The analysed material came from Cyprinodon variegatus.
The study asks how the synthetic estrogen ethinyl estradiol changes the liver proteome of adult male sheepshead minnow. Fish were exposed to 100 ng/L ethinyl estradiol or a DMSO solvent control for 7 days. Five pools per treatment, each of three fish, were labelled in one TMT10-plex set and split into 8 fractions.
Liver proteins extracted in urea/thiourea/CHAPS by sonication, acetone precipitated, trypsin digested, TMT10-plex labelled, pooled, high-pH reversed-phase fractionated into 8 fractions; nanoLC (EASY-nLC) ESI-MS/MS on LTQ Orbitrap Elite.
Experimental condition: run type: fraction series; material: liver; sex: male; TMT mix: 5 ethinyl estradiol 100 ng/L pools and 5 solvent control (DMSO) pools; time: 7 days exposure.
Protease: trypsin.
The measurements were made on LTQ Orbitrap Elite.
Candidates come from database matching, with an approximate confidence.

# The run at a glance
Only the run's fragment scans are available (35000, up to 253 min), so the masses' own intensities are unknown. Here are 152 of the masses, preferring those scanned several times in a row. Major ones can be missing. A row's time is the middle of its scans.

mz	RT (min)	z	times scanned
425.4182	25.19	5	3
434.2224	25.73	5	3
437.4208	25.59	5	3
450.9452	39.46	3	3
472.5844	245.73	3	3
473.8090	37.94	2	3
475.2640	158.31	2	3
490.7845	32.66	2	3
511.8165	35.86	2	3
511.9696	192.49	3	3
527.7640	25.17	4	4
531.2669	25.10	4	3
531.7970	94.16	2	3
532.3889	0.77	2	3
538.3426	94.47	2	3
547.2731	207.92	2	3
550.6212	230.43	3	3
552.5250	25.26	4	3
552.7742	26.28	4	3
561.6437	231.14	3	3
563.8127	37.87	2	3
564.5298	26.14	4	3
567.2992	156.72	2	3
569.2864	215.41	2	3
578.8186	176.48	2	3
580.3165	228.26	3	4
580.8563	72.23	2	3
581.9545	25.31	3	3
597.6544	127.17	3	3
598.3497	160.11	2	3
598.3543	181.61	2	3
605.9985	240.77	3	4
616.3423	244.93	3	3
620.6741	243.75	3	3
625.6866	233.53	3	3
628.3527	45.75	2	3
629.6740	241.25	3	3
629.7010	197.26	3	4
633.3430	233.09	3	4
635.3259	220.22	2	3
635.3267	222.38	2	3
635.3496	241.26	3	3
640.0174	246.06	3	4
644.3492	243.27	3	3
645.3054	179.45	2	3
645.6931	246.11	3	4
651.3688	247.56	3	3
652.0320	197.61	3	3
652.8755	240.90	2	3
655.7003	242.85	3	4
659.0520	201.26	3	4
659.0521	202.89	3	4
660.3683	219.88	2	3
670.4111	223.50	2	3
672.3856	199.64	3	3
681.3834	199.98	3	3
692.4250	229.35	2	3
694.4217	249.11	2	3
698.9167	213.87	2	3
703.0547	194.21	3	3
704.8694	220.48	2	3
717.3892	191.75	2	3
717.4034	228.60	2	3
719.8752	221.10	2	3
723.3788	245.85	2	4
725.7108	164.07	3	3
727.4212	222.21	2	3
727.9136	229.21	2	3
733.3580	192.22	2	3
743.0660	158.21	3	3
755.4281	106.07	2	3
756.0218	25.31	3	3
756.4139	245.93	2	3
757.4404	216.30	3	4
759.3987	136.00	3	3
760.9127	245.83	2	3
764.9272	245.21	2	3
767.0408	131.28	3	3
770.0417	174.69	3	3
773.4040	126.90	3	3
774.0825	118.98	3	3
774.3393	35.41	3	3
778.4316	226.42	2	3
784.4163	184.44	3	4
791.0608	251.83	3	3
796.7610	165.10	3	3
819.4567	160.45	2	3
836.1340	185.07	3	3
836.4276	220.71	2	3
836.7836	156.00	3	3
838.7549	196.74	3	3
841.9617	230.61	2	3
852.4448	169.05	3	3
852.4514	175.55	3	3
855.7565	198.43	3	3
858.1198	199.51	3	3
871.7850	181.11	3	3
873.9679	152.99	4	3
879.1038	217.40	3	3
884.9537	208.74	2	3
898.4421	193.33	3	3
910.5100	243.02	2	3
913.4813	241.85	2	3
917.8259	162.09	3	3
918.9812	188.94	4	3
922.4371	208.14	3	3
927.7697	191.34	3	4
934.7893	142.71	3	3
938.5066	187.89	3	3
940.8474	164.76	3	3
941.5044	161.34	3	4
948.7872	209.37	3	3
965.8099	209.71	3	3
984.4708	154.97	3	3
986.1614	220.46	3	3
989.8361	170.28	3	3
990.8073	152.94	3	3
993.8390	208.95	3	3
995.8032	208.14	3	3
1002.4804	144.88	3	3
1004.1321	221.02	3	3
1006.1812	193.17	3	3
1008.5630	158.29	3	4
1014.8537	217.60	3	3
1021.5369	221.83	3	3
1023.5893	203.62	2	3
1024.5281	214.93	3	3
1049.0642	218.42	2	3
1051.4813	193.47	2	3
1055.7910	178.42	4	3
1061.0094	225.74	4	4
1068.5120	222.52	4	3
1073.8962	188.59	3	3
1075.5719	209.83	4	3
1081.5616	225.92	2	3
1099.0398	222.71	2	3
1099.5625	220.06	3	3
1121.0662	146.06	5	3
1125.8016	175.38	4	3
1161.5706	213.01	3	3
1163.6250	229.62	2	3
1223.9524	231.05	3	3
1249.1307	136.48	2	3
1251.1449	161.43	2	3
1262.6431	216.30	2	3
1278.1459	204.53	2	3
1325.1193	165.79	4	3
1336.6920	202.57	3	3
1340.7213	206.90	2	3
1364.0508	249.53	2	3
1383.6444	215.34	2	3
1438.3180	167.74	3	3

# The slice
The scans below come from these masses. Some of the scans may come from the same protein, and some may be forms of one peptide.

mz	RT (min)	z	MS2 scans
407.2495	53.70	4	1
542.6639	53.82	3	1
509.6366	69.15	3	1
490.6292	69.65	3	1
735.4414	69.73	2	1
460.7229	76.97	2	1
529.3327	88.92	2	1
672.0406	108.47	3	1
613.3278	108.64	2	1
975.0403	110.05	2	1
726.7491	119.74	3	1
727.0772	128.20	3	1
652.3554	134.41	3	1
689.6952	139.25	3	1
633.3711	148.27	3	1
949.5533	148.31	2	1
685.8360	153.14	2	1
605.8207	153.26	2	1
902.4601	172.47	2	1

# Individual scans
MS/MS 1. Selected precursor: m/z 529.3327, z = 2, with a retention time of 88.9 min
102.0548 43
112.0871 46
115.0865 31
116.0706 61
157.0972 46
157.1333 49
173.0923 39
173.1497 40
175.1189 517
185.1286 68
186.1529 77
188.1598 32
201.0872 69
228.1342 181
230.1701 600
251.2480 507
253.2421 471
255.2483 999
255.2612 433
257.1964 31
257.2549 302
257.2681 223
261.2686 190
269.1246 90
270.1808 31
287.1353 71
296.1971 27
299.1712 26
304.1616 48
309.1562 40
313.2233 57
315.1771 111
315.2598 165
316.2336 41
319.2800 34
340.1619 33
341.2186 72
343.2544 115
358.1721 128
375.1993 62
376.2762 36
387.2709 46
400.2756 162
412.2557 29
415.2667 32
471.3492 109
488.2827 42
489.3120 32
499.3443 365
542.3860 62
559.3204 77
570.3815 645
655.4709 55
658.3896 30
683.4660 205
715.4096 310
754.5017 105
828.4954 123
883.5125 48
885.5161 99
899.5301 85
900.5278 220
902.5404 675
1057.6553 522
Leading candidate: [+229.1629]-IGVAIAER - 0.99
Fragment matches: 175.1189 is y1; 304.1616 is y2; 375.1993 is y3; 488.2827 is y4; 559.3204 is y5; 658.3896 is y6; 715.4096 is y7; 343.2544 is b1; 400.2756 is b2; 499.3443 is b3; 570.3815 is b4; 683.4660 is b5; 754.5017 is b6; 287.1353 is y2-NH3; 358.1721 is y3-NH3; 315.2598 is a1; 471.3492 is a3; 542.3860 is a4; 655.4709 is a5; 1057.6553 is p; 228.1342 is internal GVA; 341.2186 is internal GVAI; 102.0548 is immonium E; 112.0871 is immonium R-NH3; 230.1701 is tag ion

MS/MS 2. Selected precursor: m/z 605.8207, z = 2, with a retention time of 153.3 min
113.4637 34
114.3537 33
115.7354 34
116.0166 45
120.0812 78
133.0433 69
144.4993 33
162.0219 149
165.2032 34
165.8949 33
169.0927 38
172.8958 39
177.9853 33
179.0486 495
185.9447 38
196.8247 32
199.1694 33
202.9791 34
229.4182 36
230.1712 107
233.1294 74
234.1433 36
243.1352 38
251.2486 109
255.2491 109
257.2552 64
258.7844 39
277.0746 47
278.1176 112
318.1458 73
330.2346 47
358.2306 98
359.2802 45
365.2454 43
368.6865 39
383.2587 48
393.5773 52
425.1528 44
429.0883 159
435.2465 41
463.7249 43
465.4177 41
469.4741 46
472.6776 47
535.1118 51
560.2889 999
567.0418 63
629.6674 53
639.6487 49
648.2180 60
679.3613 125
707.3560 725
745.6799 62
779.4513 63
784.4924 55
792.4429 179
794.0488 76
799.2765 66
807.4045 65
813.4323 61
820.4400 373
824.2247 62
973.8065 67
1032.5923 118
Leading candidate: [+229.1629]-QSDFLLVC[+57.0215] - 0.98
Fragment matches: 179.0486 is y1; 278.1176 is y2; 358.2306 is b1; 560.2889 is b3; 707.3560 is b4; 820.4400 is b5; 1032.5923 is b7; 330.2346 is a1; 679.3613 is a4; 792.4429 is a5; 120.0812 is immonium F; 133.0433 is immonium C(cam); 230.1712 is tag ion

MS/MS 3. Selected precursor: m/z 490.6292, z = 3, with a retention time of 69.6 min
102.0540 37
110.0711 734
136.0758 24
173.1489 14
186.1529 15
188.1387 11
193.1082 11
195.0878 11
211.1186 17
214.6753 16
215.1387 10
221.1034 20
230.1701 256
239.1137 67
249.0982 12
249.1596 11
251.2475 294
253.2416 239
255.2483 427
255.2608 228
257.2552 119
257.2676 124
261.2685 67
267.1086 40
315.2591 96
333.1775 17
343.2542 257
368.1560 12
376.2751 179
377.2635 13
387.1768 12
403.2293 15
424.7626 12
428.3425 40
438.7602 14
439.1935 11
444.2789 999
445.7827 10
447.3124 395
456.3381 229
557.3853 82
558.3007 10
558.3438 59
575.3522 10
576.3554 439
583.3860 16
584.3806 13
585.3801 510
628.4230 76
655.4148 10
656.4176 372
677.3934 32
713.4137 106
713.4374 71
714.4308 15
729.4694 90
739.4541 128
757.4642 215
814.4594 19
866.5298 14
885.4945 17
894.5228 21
Leading candidate: [+229.1629]-LIEATHEAK[+229.1629] - 0.99
Fragment matches: 376.2751 is y1; 447.3124 is y2; 576.3554 is y3; 713.4137 is y4; 814.4594 is y5; 885.4945 is y6; 343.2542 is b1; 456.3381 is b2; 585.3801 is b3; 656.4176 is b4; 757.4642 is b5; 894.5228 is b6; 558.3438 is y3-H2O; 739.4541 is b5-H2O; 438.7602 is b6-H2O(2+); 315.2591 is a1; 428.3425 is a2; 557.3853 is a3; 628.4230 is a4; 729.4694 is a5; 866.5298 is a6; 211.1186 is internal TH-CO; 221.1034 is internal TH-H2O; 239.1137 is internal TH; 249.0982 is internal HE-H2O; 267.1086 is internal HE; 368.1560 is internal THE; 439.1935 is internal EATH; 102.0540 is immonium E; 110.0711 is immonium H; 230.1701 is tag ion

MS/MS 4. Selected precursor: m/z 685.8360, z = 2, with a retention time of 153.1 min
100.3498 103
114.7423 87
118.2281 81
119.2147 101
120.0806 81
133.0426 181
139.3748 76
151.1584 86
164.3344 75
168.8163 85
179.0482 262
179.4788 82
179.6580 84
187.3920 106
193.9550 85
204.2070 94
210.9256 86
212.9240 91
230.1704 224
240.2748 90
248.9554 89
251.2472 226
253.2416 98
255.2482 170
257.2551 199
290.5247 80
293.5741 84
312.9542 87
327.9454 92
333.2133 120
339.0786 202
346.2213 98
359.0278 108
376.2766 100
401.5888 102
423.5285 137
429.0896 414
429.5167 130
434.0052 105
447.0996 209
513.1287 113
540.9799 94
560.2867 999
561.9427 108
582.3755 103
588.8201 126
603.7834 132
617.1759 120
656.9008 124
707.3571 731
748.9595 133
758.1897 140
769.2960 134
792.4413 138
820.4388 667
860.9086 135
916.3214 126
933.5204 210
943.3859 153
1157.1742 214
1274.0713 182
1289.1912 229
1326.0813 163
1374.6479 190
Against scan 2, the neutral mass is about 160.03 Da heavier. Shared peaks include scan 2's b3, b4, b5 and y1.
Leading candidate: [+229.1629]-QSDFLLVC[+57.0215]C[+57.0215] - 0.95
Fragment matches: 179.0482 is y1; 339.0786 is y2; 560.2867 is b3; 707.3571 is b4; 820.4388 is b5; 933.5204 is b6; 792.4413 is a5; 120.0806 is immonium F; 133.0426 is immonium C(cam); 230.1704 is tag ion

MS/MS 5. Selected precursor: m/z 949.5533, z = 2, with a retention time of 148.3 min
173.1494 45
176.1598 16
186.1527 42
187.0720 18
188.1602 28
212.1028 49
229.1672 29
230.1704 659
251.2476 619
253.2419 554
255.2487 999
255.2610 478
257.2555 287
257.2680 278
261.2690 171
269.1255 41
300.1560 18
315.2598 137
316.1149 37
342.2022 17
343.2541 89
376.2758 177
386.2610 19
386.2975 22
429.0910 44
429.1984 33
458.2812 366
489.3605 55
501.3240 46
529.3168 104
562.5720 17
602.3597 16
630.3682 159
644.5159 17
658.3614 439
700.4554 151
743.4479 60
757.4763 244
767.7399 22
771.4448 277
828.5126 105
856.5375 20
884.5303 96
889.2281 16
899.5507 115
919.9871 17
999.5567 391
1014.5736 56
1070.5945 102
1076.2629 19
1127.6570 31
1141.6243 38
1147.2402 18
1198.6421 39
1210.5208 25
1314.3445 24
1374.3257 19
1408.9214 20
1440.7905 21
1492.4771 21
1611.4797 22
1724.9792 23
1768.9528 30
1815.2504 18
Leading candidate: [+229.1629]-IDAELLDAAGPNLK[+229.1629] - 0.99
Fragment matches: 376.2758 is y1; 489.3605 is y2; 700.4554 is y4; 757.4763 is y5; 828.5126 is y6; 899.5507 is y7; 1014.5736 is y8; 1127.6570 is y9; 343.2541 is b1; 458.2812 is b2; 529.3168 is b3; 658.3614 is b4; 771.4448 is b5; 884.5303 is b6; 999.5567 is b7; 1070.5945 is b8; 1141.6243 is b9; 1198.6421 is b10; 315.2598 is a1; 501.3240 is a3; 630.3682 is a4; 743.4479 is a5; 856.5375 is a6; 269.1255 is internal GPN; 300.1560 is internal LDA; 316.1149 is internal DAE; 342.2022 is internal LLD; 429.1984 is internal DAEL; 230.1704 is tag ion

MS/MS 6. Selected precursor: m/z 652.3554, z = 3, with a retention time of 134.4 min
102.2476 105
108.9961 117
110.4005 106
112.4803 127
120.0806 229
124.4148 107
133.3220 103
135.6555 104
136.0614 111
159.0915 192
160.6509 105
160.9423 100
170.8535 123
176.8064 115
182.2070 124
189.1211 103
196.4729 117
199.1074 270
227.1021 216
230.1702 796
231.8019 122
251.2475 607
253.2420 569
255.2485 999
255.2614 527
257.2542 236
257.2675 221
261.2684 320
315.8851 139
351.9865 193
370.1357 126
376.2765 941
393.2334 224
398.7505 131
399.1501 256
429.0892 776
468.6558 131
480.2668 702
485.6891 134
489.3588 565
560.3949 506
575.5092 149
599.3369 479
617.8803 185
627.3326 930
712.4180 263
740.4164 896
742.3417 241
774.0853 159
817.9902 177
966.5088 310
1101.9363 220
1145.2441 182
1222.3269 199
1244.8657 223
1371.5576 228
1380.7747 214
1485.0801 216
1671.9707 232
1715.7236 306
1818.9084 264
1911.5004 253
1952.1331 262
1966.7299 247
Leading candidate: [+229.1629]-YSFLPEGDEQALK[+229.1629] - 0.99
Fragment matches: 376.2765 is y1; 489.3588 is y2; 560.3949 is y3; 393.2334 is b1; 480.2668 is b2; 627.3326 is b3; 740.4164 is b4; 966.5088 is b6; 599.3369 is a3; 712.4180 is a4; 399.1501 is internal PEGD; 120.0806 is immonium F; 230.1702 is tag ion

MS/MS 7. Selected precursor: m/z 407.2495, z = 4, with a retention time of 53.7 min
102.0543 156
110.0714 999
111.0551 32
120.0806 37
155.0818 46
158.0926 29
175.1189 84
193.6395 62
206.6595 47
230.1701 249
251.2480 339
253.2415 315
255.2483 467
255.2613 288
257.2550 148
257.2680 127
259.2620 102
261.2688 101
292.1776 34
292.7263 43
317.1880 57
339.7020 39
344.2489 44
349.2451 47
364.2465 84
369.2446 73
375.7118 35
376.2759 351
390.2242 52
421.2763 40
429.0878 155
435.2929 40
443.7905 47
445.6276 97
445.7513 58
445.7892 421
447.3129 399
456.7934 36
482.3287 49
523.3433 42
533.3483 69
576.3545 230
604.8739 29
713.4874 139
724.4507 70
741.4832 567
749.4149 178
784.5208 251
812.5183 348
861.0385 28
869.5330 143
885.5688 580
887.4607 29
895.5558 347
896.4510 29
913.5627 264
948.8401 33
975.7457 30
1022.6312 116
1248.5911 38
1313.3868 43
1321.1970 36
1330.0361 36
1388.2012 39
Against scan 3, the neutral mass is about 156.10 Da heavier. Shared peaks include scan 3's y1, y2 and y3. Moved by the same mass: that scan's b3 to 741.4832 (b4 here), b4 to 812.5183 (b5 here), b5 to 913.5627 (b6 here).
Leading candidate: [+229.1629]-RLIEATHEAK[+229.1629] - 0.99
Fragment matches: 376.2759 is y1; 447.3129 is y2; 576.3545 is y3; 193.6395 is b1(2+); 741.4832 is b4; 812.5183 is b5; 913.5627 is b6; 482.3287 is b2-NH3; 724.4507 is b4-NH3; 895.5558 is b6-H2O; 713.4874 is a4; 784.5208 is a5; 885.5688 is a6; 102.0543 is immonium E; 110.0714 is immonium H; 230.1701 is tag ion

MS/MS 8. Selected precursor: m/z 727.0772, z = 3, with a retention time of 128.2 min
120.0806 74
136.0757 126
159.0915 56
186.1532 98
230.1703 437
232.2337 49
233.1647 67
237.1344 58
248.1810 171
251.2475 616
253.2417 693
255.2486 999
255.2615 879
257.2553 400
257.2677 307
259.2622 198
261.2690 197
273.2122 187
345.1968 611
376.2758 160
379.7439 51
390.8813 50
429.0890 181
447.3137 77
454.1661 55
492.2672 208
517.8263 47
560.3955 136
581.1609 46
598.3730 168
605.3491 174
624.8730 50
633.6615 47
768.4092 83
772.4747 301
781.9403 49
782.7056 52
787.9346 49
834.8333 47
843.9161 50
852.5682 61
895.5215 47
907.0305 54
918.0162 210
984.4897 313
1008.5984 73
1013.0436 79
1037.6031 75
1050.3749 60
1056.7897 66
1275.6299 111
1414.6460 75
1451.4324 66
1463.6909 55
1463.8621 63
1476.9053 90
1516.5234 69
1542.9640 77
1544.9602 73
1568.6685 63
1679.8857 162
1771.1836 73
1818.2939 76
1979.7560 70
Leading candidate: [+229.1629]-N[+0.9840]FIYTDVAPRPDLAK[+229.1629] - 0.99
Fragment matches: 376.2758 is y1; 447.3137 is y2; 560.3955 is y3; 772.4747 is y5; 598.3730 is y9(2+); 787.9346 is y12(2+); 918.0162 is y14(2+); 345.1968 is b1; 492.2672 is b2; 605.3491 is b3; 768.4092 is b4; 984.4897 is b6; 1008.5984 is y7-NH3; 120.0806 is immonium F; 136.0757 is immonium Y; 230.1703 is tag ion

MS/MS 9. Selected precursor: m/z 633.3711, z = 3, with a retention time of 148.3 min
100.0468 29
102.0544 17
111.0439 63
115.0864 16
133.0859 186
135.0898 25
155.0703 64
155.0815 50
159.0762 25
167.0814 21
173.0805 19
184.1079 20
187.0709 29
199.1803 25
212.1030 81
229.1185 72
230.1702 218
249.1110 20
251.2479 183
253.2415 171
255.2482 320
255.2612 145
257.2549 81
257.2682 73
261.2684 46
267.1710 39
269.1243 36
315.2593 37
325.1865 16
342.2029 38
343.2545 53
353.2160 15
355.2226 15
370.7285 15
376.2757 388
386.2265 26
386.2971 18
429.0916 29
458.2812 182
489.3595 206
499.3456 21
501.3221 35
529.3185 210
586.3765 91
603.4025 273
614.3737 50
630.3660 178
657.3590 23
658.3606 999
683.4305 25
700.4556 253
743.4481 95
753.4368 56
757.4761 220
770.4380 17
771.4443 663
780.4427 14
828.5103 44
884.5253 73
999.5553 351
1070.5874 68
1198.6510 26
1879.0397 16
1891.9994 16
The same neutral mass as scan 5, at another charge and at about the same time. Shared peaks include that scan's b7, b8, b10, y1, y2, y4, y5 and y6.
Leading candidate: [+229.1629]-IDAELLDAAGPNLK[+229.1629] - 0.99
Fragment matches: 376.2757 is y1; 489.3595 is y2; 603.4025 is y3; 700.4556 is y4; 757.4761 is y5; 828.5103 is y6; 343.2545 is b1; 458.2812 is b2; 529.3185 is b3; 658.3606 is b4; 771.4443 is b5; 884.5253 is b6; 999.5553 is b7; 1070.5874 is b8; 1198.6510 is b10; 586.3765 is y3-NH3; 683.4305 is y4-NH3; 370.7285 is y5-NH3(2+); 753.4368 is b5-H2O; 315.2593 is a1; 501.3221 is a3; 630.3660 is a4; 743.4481 is a5; 155.0815 is internal GP; 159.0762 is internal DA-CO; 184.1079 is internal PN-CO; 187.0709 is internal DA; 212.1030 is internal PN; 229.1185 is internal LD; 269.1243 is internal GPN; 325.1865 is internal PNL; 342.2029 is internal LLD; 102.0544 is immonium E; 230.1702 is tag ion

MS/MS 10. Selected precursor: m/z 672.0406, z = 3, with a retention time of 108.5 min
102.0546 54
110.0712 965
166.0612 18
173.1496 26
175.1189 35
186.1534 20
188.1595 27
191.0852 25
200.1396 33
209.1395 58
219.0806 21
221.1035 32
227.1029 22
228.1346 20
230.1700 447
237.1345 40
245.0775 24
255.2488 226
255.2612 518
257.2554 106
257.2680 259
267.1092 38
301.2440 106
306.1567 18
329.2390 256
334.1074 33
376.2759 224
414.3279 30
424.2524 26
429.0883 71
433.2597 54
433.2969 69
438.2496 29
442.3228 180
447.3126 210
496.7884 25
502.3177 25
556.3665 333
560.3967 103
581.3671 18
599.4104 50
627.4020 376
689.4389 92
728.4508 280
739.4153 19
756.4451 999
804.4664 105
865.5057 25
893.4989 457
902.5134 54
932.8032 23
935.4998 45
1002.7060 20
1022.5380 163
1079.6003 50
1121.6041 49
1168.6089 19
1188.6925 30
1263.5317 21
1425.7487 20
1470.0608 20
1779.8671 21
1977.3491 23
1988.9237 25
Leading candidate: [+229.1629]-VINAEHVSMDELAK[+229.1629] - 0.99
Fragment matches: 376.2759 is y1; 447.3126 is y2; 560.3967 is y3; 689.4389 is y4; 804.4664 is y5; 935.4998 is y6; 1022.5380 is y7; 1121.6041 is y8; 329.2390 is b1; 442.3228 is b2; 556.3665 is b3; 627.4020 is b4; 756.4451 is b5; 893.4989 is b6; 496.7884 is b7(2+); 1079.6003 is b8; 739.4153 is b5-NH3; 438.2496 is b6-H2O(2+); 301.2440 is a1; 414.3279 is a2; 599.4104 is a4; 728.4508 is a5; 865.5057 is a6; 191.0852 is internal SM-CO; 200.1396 is internal IN-CO; 209.1395 is internal HV-CO; 219.0806 is internal SM; 228.1346 is internal IN; 237.1345 is internal HV; 245.0775 is internal DE; 267.1092 is internal EH; 334.1074 is internal SMD; 102.0546 is immonium E; 110.0712 is immonium H; 230.1700 is tag ion

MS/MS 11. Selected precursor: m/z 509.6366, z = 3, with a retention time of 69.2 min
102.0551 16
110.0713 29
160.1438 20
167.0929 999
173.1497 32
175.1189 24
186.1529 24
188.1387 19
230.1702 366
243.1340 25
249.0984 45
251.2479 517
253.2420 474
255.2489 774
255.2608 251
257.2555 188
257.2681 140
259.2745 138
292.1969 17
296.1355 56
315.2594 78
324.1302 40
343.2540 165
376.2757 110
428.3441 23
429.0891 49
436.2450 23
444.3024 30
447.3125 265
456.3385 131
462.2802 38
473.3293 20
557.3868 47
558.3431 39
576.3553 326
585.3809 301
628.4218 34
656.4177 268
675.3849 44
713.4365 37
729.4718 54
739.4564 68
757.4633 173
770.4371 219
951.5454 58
Against scan 3, this peptide measures about 57.02 Da heavier. Recurring here: scan 3's b1, b2, b3, b4, b5, y1, y2 and y3. Moved by the same mass: that scan's b6 to 951.5454, y4 to 770.4371.
Leading candidate: [+229.1629]-LIEATH[+57.0215]EAK[+229.1629] - 0.90
Fragment matches: 376.2757 is y1; 447.3125 is y2; 576.3553 is y3; 770.4371 is y4; 436.2450 is y5(2+); 343.2540 is b1; 456.3385 is b2; 585.3809 is b3; 656.4177 is b4; 757.4633 is b5; 951.5454 is b6; 558.3431 is y3-H2O; 739.4564 is b5-H2O; 315.2594 is a1; 428.3441 is a2; 557.3868 is a3; 628.4218 is a4; 729.4718 is a5; 102.0551 is immonium E; 110.0713 is immonium H; 230.1702 is tag ion

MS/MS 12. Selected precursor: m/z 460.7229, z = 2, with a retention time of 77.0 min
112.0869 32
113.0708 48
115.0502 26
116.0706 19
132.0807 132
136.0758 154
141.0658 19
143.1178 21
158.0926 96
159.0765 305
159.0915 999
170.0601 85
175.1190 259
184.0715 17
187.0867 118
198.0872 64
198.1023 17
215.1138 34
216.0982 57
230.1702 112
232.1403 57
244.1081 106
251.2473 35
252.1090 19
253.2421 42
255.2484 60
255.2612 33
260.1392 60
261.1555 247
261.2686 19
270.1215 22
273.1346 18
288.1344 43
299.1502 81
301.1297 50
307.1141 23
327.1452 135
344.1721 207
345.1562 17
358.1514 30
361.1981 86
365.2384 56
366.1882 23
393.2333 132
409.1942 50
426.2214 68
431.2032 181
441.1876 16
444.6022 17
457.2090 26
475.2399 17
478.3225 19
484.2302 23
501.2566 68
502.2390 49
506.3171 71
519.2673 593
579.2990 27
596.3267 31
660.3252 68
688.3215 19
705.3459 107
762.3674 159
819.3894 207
Leading candidate: TGGWGTWR - 0.99
Fragment matches: 175.1190 is y1; 361.1981 is y2; 519.2673 is y4; 260.1392 is y4(2+); 705.3459 is y5; 762.3674 is y6; 819.3894 is y7; 159.0765 is b2; 216.0982 is b3; 158.0926 is y1-NH3; 344.1721 is y2-NH3; 501.2566 is y4-H2O; 502.2390 is y4-NH3; 688.3215 is y5-NH3; 141.0658 is b2-H2O; 198.0872 is b3-H2O; 441.1876 is b5-H2O; 115.0502 is internal GG; 244.1081 is internal GW; 270.1215 is internal TW-H2O; 288.1344 is internal TW; 301.1297 is internal GGW; 327.1452 is internal WGT-H2O; 345.1562 is internal WGT; 358.1514 is internal GGWG; 112.0869 is immonium R-NH3; 159.0915 is immonium W

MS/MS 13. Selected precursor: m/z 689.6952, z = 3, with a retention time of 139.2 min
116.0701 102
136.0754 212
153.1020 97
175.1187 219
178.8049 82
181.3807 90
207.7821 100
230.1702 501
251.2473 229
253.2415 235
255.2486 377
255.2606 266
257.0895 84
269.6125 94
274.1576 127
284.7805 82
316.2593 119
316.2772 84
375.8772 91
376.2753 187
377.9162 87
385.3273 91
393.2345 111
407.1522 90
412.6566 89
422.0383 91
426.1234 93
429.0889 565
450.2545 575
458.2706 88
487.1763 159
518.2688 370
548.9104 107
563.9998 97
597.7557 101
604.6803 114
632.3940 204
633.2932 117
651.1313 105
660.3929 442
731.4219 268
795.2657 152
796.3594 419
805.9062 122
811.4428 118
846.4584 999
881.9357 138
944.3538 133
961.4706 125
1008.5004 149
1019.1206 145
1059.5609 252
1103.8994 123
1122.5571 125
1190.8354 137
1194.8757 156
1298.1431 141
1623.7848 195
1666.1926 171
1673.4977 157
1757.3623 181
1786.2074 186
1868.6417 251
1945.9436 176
Leading candidate: [+229.1629]-YGPLADVNIVYDQQSR - 0.99
Fragment matches: 175.1187 is y1; 518.2688 is y4; 633.2932 is y5; 796.3594 is y6; 1008.5004 is y8; 1122.5571 is y9; 393.2345 is b1; 450.2545 is b2; 660.3929 is b4; 731.4219 is b5; 846.4584 is b6; 1059.5609 is b8; 632.3940 is a4; 136.0754 is immonium Y; 230.1702 is tag ion

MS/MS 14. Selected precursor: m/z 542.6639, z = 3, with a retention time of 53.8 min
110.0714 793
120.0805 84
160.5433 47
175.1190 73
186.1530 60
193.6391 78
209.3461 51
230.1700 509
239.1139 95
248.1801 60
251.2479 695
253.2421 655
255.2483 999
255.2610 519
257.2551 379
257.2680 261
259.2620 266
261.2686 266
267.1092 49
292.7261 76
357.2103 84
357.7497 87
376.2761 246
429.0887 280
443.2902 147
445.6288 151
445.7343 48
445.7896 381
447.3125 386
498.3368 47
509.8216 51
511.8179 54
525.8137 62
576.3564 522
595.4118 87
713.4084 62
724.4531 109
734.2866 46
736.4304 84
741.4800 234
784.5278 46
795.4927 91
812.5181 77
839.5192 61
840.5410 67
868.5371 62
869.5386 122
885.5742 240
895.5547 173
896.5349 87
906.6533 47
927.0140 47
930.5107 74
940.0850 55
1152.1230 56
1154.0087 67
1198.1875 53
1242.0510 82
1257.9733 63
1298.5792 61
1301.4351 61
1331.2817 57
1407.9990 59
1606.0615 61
Same neutral mass as scan 7, at another charge and at about the same time. The peaks in common include scan 7's b1(2+), b4, b5, y1, y2 and y3.
Leading candidate: [+229.1629]-RLIEATHEAK[+229.1629] - 0.99
Fragment matches: 376.2761 is y1; 447.3125 is y2; 576.3564 is y3; 713.4084 is y4; 357.2103 is y4(2+); 193.6391 is b1(2+); 741.4800 is b4; 812.5181 is b5; 525.8137 is b7(2+); 595.4118 is b3-NH3; 724.4531 is b4-NH3; 795.4927 is b5-NH3; 895.5547 is b6-H2O; 896.5349 is b6-NH3; 784.5278 is a5; 110.0714 is immonium H; 230.1700 is tag ion

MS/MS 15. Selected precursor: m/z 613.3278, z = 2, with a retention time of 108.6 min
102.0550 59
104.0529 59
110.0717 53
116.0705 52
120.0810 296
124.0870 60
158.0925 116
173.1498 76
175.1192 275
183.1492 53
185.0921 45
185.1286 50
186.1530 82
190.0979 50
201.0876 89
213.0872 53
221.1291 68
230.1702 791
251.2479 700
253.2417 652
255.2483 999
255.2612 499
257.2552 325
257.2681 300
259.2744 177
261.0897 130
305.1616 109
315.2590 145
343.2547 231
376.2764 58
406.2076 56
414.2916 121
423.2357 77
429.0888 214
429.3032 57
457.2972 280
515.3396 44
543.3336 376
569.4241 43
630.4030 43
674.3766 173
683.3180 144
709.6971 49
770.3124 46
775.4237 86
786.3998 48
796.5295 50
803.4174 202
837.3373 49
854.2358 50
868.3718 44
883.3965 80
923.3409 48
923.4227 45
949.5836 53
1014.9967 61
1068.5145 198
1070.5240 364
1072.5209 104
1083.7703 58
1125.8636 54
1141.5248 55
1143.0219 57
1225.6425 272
Leading candidate: [+229.1629]-LAEMETFR - 0.99
Fragment matches: 175.1192 is y1; 423.2357 is y3; 683.3180 is y5; 883.3965 is y7; 343.2547 is b1; 414.2916 is b2; 543.3336 is b3; 674.3766 is b4; 803.4174 is b5; 158.0925 is y1-NH3; 305.1616 is y2-NH3; 406.2076 is y3-NH3; 315.2590 is a1; 515.3396 is a3; 775.4237 is a5; 1225.6425 is p; 102.0550 is immonium E; 104.0529 is immonium M; 120.0810 is immonium F; 230.1702 is tag ion

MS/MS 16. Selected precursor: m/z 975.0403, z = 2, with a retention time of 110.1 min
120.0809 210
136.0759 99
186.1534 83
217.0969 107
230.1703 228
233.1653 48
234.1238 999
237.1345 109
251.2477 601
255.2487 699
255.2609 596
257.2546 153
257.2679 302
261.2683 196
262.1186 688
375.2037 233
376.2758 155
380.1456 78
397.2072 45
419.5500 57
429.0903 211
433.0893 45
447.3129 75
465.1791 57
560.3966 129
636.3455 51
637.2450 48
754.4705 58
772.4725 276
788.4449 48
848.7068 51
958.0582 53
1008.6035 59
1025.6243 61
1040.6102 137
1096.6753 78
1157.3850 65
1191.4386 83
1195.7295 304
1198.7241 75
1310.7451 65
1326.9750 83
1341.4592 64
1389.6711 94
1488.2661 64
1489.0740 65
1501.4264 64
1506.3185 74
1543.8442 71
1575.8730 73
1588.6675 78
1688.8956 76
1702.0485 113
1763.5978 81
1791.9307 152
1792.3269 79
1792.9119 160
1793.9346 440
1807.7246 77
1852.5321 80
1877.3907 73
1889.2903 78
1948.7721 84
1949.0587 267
Compared with scan 8, the neutral mass is about 230.14 Da lighter. The peaks in common include scan 8's y1, y2, y3 and y5. Moved by the same mass: scan 8's b2 to 262.1186, b3 to 375.2037.
Leading candidate: NFIYTDVAPRPDLAK[+229.1629] - 0.99
Fragment matches: 376.2758 is y1; 447.3129 is y2; 560.3966 is y3; 772.4725 is y5; 1025.6243 is y7; 1096.6753 is y8; 1195.7295 is y9; 1310.7451 is y10; 262.1186 is b2; 375.2037 is b3; 1389.6711 is b12; 754.4705 is y5-H2O; 1008.6035 is y7-NH3; 234.1238 is a2; 1949.0587 is p; 380.1456 is internal YTD; 397.2072 is internal PDLA; 120.0809 is immonium F; 136.0759 is immonium Y; 230.1703 is tag ion

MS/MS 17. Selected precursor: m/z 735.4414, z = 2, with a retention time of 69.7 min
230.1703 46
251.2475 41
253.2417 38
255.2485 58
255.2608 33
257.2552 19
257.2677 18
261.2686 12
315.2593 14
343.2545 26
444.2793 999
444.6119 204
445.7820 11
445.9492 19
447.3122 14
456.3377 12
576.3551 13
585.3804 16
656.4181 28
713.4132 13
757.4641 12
The same neutral mass as scan 3, in a different charge state and at about the same time. Recurring here: that scan's b1, b2, b3, b4, b5, y2, y3 and y4.
Leading candidate: [+229.1629]-LIEATHEAK[+229.1629] - 0.90
Fragment matches: 447.3122 is y2; 576.3551 is y3; 713.4132 is y4; 343.2545 is b1; 456.3377 is b2; 585.3804 is b3; 656.4181 is b4; 757.4641 is b5; 315.2593 is a1; 230.1703 is tag ion

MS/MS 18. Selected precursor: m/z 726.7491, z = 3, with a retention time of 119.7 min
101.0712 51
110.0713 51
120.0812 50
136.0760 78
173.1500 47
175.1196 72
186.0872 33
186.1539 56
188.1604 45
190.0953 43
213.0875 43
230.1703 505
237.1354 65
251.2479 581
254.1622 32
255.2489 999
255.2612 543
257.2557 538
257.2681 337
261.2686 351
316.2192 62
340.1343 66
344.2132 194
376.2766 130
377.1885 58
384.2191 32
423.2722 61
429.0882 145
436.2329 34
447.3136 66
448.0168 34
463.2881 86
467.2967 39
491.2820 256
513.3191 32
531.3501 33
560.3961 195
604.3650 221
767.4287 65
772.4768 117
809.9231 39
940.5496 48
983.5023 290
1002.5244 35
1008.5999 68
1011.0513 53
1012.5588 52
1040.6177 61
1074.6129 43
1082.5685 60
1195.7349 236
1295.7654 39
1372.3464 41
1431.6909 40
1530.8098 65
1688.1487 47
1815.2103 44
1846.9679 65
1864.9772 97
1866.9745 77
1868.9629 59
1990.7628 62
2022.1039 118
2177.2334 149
Compared with scan 16, this peptide measures about 229.16 Da heavier. The peaks in common include scan 16's y1, y2, y3, y5 and y9. Shifted by that mass: scan 16's b2 to 491.2820, b3 to 604.3650.
Leading candidate: [+229.1629]-NFIYTDVAPRPDLAK[+229.1629] - 0.99
Fragment matches: 376.2766 is y1; 447.3136 is y2; 560.3961 is y3; 772.4768 is y5; 513.3191 is y7(2+); 1195.7349 is y9; 344.2132 is b1; 491.2820 is b2; 604.3650 is b3; 767.4287 is b4; 983.5023 is b6; 1082.5685 is b7; 809.9231 is b12(2+); 1008.5999 is y7-NH3; 316.2192 is a1; 463.2881 is a2; 120.0812 is immonium F; 136.0760 is immonium Y; 230.1703 is tag ion

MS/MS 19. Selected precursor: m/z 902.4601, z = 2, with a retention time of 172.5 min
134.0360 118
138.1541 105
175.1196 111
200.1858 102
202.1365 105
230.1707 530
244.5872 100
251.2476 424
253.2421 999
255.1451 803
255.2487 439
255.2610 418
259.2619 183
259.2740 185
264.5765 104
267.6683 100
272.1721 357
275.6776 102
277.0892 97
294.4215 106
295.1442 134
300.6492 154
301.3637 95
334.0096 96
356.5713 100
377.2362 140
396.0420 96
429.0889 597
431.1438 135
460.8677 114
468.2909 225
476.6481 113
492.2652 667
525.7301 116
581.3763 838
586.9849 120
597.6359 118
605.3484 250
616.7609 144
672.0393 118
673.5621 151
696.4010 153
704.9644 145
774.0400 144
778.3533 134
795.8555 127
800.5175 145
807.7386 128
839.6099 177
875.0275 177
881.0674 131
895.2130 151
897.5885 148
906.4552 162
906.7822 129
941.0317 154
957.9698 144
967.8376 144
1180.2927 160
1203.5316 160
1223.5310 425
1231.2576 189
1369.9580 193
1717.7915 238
Leading candidate: [+229.1629]-FDLWDSDDIPVPR - 0.99
Fragment matches: 175.1196 is y1; 272.1721 is y2; 468.2909 is y4; 581.3763 is y5; 696.4010 is y6; 377.2362 is b1; 492.2652 is b2; 605.3484 is b3; 906.4552 is b5; 1223.5310 is b8; 255.1451 is y2-NH3; 230.1707 is tag ion

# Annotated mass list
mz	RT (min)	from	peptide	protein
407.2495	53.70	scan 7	[+229.1629]-RLIEATHEAK[+229.1629]	Glyoxylate reductase/hydroxypyruvate reductase (A0A3Q2GP95)
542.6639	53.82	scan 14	[+229.1629]-RLIEATHEAK[+229.1629]	Glyoxylate reductase/hydroxypyruvate reductase (A0A3Q2GP95)
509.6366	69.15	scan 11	[+229.1629]-LIEATH[+57.0215]EAK[+229.1629]	Glyoxylate reductase/hydroxypyruvate reductase (A0A3Q2GP95)
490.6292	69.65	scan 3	[+229.1629]-LIEATHEAK[+229.1629]	Glyoxylate reductase/hydroxypyruvate reductase (A0A3Q2GP95)
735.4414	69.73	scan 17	[+229.1629]-LIEATHEAK[+229.1629]	Glyoxylate reductase/hydroxypyruvate reductase (A0A3Q2GP95)
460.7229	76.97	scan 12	TGGWGTWR	Glyoxylate reductase/hydroxypyruvate reductase (A0A3Q2GP95)
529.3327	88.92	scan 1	[+229.1629]-IGVAIAER	Glyoxylate reductase/hydroxypyruvate reductase (A0A3Q2GP95)
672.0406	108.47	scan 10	[+229.1629]-VINAEHVSMDELAK[+229.1629]	Glyoxylate reductase/hydroxypyruvate reductase (A0A3Q2GP95)
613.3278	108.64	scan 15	[+229.1629]-LAEMETFR	Ceramide transfer protein (A0A3Q2CYG7)
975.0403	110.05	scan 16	NFIYTDVAPRPDLAK[+229.1629]	Glyoxylate reductase/hydroxypyruvate reductase (A0A3Q2GP95)
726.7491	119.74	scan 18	[+229.1629]-NFIYTDVAPRPDLAK[+229.1629]	Glyoxylate reductase/hydroxypyruvate reductase (A0A3Q2GP95)
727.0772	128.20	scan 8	[+229.1629]-N[+0.9840]FIYTDVAPRPDLAK[+229.1629]	Glyoxylate reductase/hydroxypyruvate reductase (A0A3Q2GP95)
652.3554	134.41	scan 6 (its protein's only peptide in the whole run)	[+229.1629]-YSFLPEGDEQALK[+229.1629]	Cathepsin S, ortholog 2, tandem duplicate 2 (A0A3Q2DBJ8) (rests on one peptide)
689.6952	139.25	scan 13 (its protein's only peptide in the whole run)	[+229.1629]-YGPLADVNIVYDQQSR	Transformer-2 protein homolog beta (A0A3Q2FGA2) (rests on one peptide)
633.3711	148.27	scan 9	[+229.1629]-IDAELLDAAGPNLK[+229.1629]	Glyoxylate reductase/hydroxypyruvate reductase (A0A3Q2GP95)
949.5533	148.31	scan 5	[+229.1629]-IDAELLDAAGPNLK[+229.1629]	Glyoxylate reductase/hydroxypyruvate reductase (A0A3Q2GP95)
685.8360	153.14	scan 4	[+229.1629]-QSDFLLVC[+57.0215]C[+57.0215]	Glyoxylate reductase/hydroxypyruvate reductase (A0A3Q2GP95)
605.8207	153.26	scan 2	[+229.1629]-QSDFLLVC[+57.0215]	Glyoxylate reductase/hydroxypyruvate reductase (A0A3Q2GP95)
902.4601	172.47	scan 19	[+229.1629]-FDLWDSDDIPVPR	Glyoxylate reductase/hydroxypyruvate reductase (A0A3Q2GP95)

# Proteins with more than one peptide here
- Scans 1, 2, 3, 4, 5, 7, 8, 9, 10, 11, 12, 14, 16, 17, 18 and 19: 10 peptides of Glyoxylate reductase/hydroxypyruvate reductase (A0A3Q2GP95). These scans cover residues 60-72, 93-106, 155-172, 194-201 and 209-246 of its 358 residues.